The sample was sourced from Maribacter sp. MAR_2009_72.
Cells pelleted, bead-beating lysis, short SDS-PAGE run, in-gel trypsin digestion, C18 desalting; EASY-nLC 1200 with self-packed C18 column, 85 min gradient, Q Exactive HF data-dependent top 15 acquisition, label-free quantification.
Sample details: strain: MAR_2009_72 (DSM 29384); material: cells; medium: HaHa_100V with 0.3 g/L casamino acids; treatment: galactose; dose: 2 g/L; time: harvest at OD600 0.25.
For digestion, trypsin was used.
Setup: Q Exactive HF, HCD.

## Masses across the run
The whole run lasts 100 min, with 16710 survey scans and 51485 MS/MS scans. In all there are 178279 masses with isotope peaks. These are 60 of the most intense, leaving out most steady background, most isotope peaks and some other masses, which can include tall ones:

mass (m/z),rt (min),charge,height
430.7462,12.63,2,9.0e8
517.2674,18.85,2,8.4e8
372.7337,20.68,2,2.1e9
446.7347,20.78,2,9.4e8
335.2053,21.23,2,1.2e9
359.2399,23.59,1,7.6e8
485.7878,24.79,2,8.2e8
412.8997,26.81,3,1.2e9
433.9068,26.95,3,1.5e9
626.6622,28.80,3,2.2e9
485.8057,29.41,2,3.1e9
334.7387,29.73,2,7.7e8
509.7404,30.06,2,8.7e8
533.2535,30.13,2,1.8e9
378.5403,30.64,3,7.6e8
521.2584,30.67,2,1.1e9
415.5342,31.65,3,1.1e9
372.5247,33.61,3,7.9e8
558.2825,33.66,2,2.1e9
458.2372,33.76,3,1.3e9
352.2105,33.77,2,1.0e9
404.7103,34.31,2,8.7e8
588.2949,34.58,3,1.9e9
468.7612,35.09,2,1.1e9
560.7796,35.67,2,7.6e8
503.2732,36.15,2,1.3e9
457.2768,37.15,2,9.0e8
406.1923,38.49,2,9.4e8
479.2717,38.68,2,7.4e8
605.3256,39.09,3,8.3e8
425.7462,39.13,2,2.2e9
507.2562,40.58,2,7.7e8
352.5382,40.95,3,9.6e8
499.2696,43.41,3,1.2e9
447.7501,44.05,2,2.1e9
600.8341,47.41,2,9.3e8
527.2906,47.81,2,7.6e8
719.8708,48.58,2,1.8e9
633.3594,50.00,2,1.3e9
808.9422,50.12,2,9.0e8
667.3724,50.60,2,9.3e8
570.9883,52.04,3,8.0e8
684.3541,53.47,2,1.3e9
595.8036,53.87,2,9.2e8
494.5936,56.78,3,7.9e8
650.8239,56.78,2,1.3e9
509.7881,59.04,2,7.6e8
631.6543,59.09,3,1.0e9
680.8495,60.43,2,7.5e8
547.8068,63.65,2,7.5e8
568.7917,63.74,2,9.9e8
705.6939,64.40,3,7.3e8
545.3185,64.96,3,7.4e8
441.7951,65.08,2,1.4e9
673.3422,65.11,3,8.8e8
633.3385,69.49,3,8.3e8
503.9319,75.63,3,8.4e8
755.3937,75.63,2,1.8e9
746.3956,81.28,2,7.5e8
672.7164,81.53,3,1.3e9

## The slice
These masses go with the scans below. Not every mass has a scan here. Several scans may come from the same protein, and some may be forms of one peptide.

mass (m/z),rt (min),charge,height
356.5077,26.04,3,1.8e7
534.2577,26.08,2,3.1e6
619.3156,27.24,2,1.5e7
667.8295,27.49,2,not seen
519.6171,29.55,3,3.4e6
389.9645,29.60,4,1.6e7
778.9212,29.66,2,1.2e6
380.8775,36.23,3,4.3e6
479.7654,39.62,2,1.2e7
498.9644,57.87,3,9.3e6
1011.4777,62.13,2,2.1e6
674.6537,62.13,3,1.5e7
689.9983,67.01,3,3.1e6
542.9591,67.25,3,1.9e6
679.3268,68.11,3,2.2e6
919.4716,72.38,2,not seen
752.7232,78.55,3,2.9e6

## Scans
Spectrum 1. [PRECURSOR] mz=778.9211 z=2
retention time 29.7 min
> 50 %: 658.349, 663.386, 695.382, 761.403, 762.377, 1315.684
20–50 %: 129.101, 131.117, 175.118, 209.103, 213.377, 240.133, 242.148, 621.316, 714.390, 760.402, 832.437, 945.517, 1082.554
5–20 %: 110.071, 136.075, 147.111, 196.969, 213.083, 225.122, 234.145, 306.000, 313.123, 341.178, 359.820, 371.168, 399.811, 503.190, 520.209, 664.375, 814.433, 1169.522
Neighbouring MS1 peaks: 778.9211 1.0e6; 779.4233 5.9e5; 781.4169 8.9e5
Likeliest peptide: LQPAAMLHPNIHSK
Probability correct: 0.90
Also possible: none close
Marked peaks:
110.071: immonium H
129.101: y1-18
147.111: y1
225.122: b2-17
234.145: y2
240.133: internal-PAA
242.148: b2
621.316: internal-PAAMLH
658.349: y12^2
695.382: y6
814.433: y7-18
832.437: y7
945.517: y8
1315.684: y12

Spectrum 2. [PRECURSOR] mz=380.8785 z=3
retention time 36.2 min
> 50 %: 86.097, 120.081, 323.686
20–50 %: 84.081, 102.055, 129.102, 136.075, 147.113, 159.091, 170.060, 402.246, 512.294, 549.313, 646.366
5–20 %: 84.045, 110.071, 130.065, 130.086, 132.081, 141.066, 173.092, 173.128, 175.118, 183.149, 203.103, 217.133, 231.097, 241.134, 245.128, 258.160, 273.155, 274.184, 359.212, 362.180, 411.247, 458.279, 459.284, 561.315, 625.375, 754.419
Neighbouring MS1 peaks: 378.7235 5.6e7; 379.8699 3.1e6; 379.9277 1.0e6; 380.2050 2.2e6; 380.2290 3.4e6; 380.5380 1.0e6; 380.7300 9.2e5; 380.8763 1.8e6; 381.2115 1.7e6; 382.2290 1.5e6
Likeliest peptide: WVTEITHVR
Probability correct: 0.99
Also possible: none close
Marked peaks:
84.045: immonium E-18
86.097: immonium L/I
102.055: immonium E
110.071: immonium H
159.091: immonium W
175.118: y1
258.160: a2
274.184: y2
359.212: a3
411.247: y3
512.294: y4
625.375: y5
754.419: y6

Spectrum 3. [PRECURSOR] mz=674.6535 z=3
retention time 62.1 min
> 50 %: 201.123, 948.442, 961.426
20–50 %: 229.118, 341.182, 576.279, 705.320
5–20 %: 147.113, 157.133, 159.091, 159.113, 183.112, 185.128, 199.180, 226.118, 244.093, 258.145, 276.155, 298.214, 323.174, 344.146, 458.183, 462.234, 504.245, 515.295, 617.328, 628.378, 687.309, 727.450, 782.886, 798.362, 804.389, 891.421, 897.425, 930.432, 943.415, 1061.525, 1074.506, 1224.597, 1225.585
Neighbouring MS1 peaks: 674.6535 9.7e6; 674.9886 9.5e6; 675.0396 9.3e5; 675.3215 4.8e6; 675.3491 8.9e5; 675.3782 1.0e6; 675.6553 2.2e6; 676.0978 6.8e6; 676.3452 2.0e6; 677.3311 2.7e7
Likeliest peptide: DLDNPDKYIGSVENWEK
Probability correct: 0.99
Also possible: none close
Marked peaks:
147.113: y1
159.091: immonium W
201.123: a2
229.118: b2
244.093: internal-EN
258.145: y2-18
276.155: y2
341.182: internal-PDK
344.146: b3
458.183: b4
462.234: y3
504.245: internal-PDKY
576.279: y4
617.328: internal-PDKYI
687.309: y5-18
705.320: y5
782.886: y13^2
798.362: b7
804.389: y6
891.421: y7
897.425: y15^2
930.432: y8-18
943.415: b8-18
948.442: y8
961.426: b8
1061.525: y9
1074.506: b9
1224.597: y10

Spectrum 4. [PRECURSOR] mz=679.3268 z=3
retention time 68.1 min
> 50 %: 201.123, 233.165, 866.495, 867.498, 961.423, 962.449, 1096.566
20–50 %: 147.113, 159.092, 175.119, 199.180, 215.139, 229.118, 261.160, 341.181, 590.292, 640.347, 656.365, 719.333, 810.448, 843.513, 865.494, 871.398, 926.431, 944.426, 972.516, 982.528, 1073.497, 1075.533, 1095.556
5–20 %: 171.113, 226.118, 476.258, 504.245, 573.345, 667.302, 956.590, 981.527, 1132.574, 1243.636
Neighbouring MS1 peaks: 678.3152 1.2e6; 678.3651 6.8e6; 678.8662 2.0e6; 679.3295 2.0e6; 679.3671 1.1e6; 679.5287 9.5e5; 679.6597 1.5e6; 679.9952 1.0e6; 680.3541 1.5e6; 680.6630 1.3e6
Likeliest peptide: DLDNPDKYIGSVENWE[+14.0157]K
Probability correct: 0.40
Also possible: none close
Marked peaks:
147.113: y1
159.092: immonium W
201.123: a2
229.118: b2
341.181: internal-PDK
504.245: internal-PDKY
590.292: y4
719.333: y5
961.423: b8
962.449: y8
1075.533: y9

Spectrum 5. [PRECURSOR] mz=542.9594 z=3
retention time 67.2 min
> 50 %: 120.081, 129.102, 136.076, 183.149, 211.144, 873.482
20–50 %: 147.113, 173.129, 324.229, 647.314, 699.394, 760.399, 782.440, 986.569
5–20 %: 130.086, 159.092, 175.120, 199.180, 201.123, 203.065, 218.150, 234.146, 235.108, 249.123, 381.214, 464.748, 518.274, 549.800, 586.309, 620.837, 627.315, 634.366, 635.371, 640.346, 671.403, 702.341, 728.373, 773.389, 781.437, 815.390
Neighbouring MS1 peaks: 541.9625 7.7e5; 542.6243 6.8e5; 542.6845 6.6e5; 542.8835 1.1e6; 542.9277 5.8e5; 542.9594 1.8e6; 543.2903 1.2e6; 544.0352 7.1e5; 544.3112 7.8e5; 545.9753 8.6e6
Likeliest peptide: RPNAFLISTFFDAK
Probability correct: 0.99
Also possible: none close
Marked peaks:
120.081: immonium F
129.102: y1-18
130.086: y1-17
147.113: y1
201.123: y2-17
218.150: y2
464.748: y8^2
586.309: b5
627.315: y5
671.403: a6
699.394: b6
815.390: y7

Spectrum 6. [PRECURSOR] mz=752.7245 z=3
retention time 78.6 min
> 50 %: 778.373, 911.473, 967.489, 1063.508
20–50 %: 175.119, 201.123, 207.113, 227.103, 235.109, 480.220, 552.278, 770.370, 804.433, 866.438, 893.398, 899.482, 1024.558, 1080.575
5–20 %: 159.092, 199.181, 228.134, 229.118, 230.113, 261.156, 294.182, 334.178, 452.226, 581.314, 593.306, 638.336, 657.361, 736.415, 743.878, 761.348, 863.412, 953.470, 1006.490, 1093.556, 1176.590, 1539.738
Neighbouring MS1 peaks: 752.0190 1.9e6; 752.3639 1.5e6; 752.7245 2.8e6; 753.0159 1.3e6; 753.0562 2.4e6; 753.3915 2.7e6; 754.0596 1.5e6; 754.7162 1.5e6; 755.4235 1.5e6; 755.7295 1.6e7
Likeliest peptide: NSKDVIFYLIGIDPEYQNK
Probability correct: 0.99
Also possible: none close
Marked peaks:
261.156: y2
552.278: y4
657.361: b6
761.348: y6-17
778.373: y6
804.433: b7
893.398: y7
967.489: b8
1006.490: y8
1063.508: y9
1080.575: b9
1176.590: y10

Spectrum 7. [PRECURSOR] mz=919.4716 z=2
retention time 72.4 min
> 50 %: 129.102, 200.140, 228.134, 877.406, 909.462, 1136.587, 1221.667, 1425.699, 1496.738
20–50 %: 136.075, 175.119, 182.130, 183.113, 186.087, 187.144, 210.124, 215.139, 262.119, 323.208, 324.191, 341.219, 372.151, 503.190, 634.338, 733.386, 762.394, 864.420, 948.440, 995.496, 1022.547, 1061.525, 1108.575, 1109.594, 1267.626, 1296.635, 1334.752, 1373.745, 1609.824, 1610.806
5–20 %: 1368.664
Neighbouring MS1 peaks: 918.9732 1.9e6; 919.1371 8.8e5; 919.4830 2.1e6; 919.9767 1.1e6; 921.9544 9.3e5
Likeliest peptide: QVIAGTMNLFQTMINR via the M+1 peak
Probability correct: 0.99
Also possible: none close
Marked peaks:
175.119: y1
200.140: a2
210.124: b2-18
228.134: b2
323.208: b3-18
324.191: b3-17
341.219: b3
634.338: y5
762.394: y6
909.462: y7
1022.547: y8
1136.587: y9
1267.626: y10
1425.699: y12
1496.738: y13
1609.824: y14

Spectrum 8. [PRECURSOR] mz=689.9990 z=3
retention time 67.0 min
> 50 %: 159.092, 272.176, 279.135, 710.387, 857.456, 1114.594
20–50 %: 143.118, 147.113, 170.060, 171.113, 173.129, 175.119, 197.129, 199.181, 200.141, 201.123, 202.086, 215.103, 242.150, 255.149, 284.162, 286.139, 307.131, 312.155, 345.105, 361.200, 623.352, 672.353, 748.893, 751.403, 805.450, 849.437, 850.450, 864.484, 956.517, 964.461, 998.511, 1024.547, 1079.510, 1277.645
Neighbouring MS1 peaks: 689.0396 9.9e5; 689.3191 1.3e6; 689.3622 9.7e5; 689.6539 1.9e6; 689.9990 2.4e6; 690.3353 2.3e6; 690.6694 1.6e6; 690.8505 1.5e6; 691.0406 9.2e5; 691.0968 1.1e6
Likeliest peptide: WLDNDFYGTVFSANYKK
Probability correct: 0.90
Also possible: none close
Marked peaks:
147.113: y1
159.092: immonium W
272.176: a2
345.105: internal-DND
623.352: y5
710.387: y6
857.456: y7
956.517: y8
1114.594: y10
1277.645: y11

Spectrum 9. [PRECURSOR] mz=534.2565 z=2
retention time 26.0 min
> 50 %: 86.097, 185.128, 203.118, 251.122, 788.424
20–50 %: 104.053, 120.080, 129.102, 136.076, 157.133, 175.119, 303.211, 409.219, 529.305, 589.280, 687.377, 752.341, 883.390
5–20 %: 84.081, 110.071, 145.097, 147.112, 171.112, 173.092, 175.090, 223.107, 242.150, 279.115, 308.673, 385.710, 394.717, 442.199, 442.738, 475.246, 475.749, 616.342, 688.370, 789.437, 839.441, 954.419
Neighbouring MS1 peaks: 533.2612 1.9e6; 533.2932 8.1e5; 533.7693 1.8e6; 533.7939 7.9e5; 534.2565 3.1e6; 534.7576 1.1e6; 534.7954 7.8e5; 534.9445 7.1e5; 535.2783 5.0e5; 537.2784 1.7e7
Likeliest peptide: IAMYNYHR
Probability correct: 0.99
Also possible: none close
Marked peaks:
86.097: immonium L/I
104.053: immonium M
110.071: immonium H
136.076: immonium Y
157.133: a2
175.119: y1
185.128: b2
442.199: y6^2
475.246: y3
589.280: y4
752.341: y5
883.390: y6
954.419: y7

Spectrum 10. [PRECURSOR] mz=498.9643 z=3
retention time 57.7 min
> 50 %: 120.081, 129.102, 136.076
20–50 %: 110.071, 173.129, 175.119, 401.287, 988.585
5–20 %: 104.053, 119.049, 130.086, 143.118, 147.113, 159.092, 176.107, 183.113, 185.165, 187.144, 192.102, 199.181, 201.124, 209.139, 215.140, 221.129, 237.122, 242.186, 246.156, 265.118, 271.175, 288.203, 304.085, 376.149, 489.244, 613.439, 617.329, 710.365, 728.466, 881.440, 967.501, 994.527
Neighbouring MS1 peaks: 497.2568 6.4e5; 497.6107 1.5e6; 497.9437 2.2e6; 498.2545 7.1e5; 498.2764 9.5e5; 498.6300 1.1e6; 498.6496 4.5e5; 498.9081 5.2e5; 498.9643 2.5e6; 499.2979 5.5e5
Likeliest peptide: YTLKPYDIVLIR via the M+1 peak
Probability correct: 0.99
Also possible: none close
Marked peaks:
136.076: immonium Y
175.119: y1
187.144: internal-TL-28
215.140: internal-TL
237.122: a2
242.186: internal-LK
265.118: b2
271.175: y2-17
288.203: y2
376.149: internal-PYD
401.287: y3
613.439: y5
728.466: y6
881.440: b7
988.585: y8
994.527: b8

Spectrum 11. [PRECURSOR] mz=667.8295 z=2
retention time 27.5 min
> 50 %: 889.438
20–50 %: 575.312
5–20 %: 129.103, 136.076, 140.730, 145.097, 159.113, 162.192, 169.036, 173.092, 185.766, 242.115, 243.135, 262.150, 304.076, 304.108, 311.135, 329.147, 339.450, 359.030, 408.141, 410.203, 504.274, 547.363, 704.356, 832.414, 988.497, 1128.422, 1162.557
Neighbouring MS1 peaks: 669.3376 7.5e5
Likeliest peptide: ATSSVGQEALESR
Probability correct: 0.99
Also possible: none close
Marked peaks:
145.097: a2
173.092: b2
242.115: b3-18
243.135: internal-LE
262.150: y2
329.147: b4-18
504.274: y4
575.312: y5
704.356: y6
832.414: y7
889.438: y8
988.497: y9
1162.557: y11

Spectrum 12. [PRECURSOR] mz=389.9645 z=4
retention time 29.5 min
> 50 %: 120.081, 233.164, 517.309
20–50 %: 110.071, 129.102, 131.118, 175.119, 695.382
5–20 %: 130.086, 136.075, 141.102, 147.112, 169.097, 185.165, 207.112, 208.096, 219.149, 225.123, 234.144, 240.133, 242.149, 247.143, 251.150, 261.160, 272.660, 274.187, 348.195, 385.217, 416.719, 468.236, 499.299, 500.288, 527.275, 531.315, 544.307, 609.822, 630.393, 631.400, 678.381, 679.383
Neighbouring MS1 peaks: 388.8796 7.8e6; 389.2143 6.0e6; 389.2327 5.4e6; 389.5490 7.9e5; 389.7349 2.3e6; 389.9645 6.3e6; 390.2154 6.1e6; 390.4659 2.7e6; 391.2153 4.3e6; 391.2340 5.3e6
Same neutral mass as scan 1, in a different charge state and at about the same time. Recurring here: scan 1's b2, y1, y2 and y6.
Likeliest peptide: LQPAAMLHPNIHSK
Probability correct: 0.90
Also possible: none close
Marked peaks:
110.071: immonium H
129.102: y1-18
130.086: y1-17
147.112: y1
225.123: b2-17
234.144: y2
240.133: internal-PAA
242.149: b2
348.195: y6^2
416.719: y7^2
609.822: y11^2
695.382: y6

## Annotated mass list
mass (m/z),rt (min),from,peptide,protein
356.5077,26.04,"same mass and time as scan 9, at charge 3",IAMYNYHR,DUF4835 domain-containing protein (A0A1H4T2B1)
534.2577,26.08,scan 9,IAMYNYHR,DUF4835 domain-containing protein (A0A1H4T2B1)
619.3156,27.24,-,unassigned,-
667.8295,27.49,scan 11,ATSSVGQEALESR,-
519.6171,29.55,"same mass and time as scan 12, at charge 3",LQPAAMLHPNIHSK,-
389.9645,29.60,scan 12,LQPAAMLHPNIHSK,-
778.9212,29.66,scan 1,LQPAAMLHPNIHSK,-
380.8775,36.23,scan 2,WVTEITHVR,-
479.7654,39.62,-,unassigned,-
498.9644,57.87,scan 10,YTLKPYDIVLIR via the M+1 peak,-
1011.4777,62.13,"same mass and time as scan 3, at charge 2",DLDNPDKYIGSVENWEK,-
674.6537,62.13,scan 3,DLDNPDKYIGSVENWEK,-
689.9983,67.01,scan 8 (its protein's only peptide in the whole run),WLDNDFYGTVFSANYKK,Iron complex outermembrane recepter protein (A0ABY0UZQ7) (rests on one peptide)
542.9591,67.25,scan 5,RPNAFLISTFFDAK,DUF4835 domain-containing protein (A0A1H4T2B1)
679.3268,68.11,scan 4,DLDNPDKYIGSVENWE[+14.0157]K (only a guess),-
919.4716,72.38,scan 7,QVIAGTMNLFQTMINR via the M+1 peak,DUF4835 domain-containing protein (A0A1H4T2B1)
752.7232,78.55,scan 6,NSKDVIFYLIGIDPEYQNK,-

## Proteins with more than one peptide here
- Scans 5, 7 and 9: 3 peptides of DUF4835 domain-containing protein (SAMN05192540_3341, A0A1H4T2B1, Maribacter dokdonensis). These scans cover residues 207-214 and 229-258 of its 297 residues.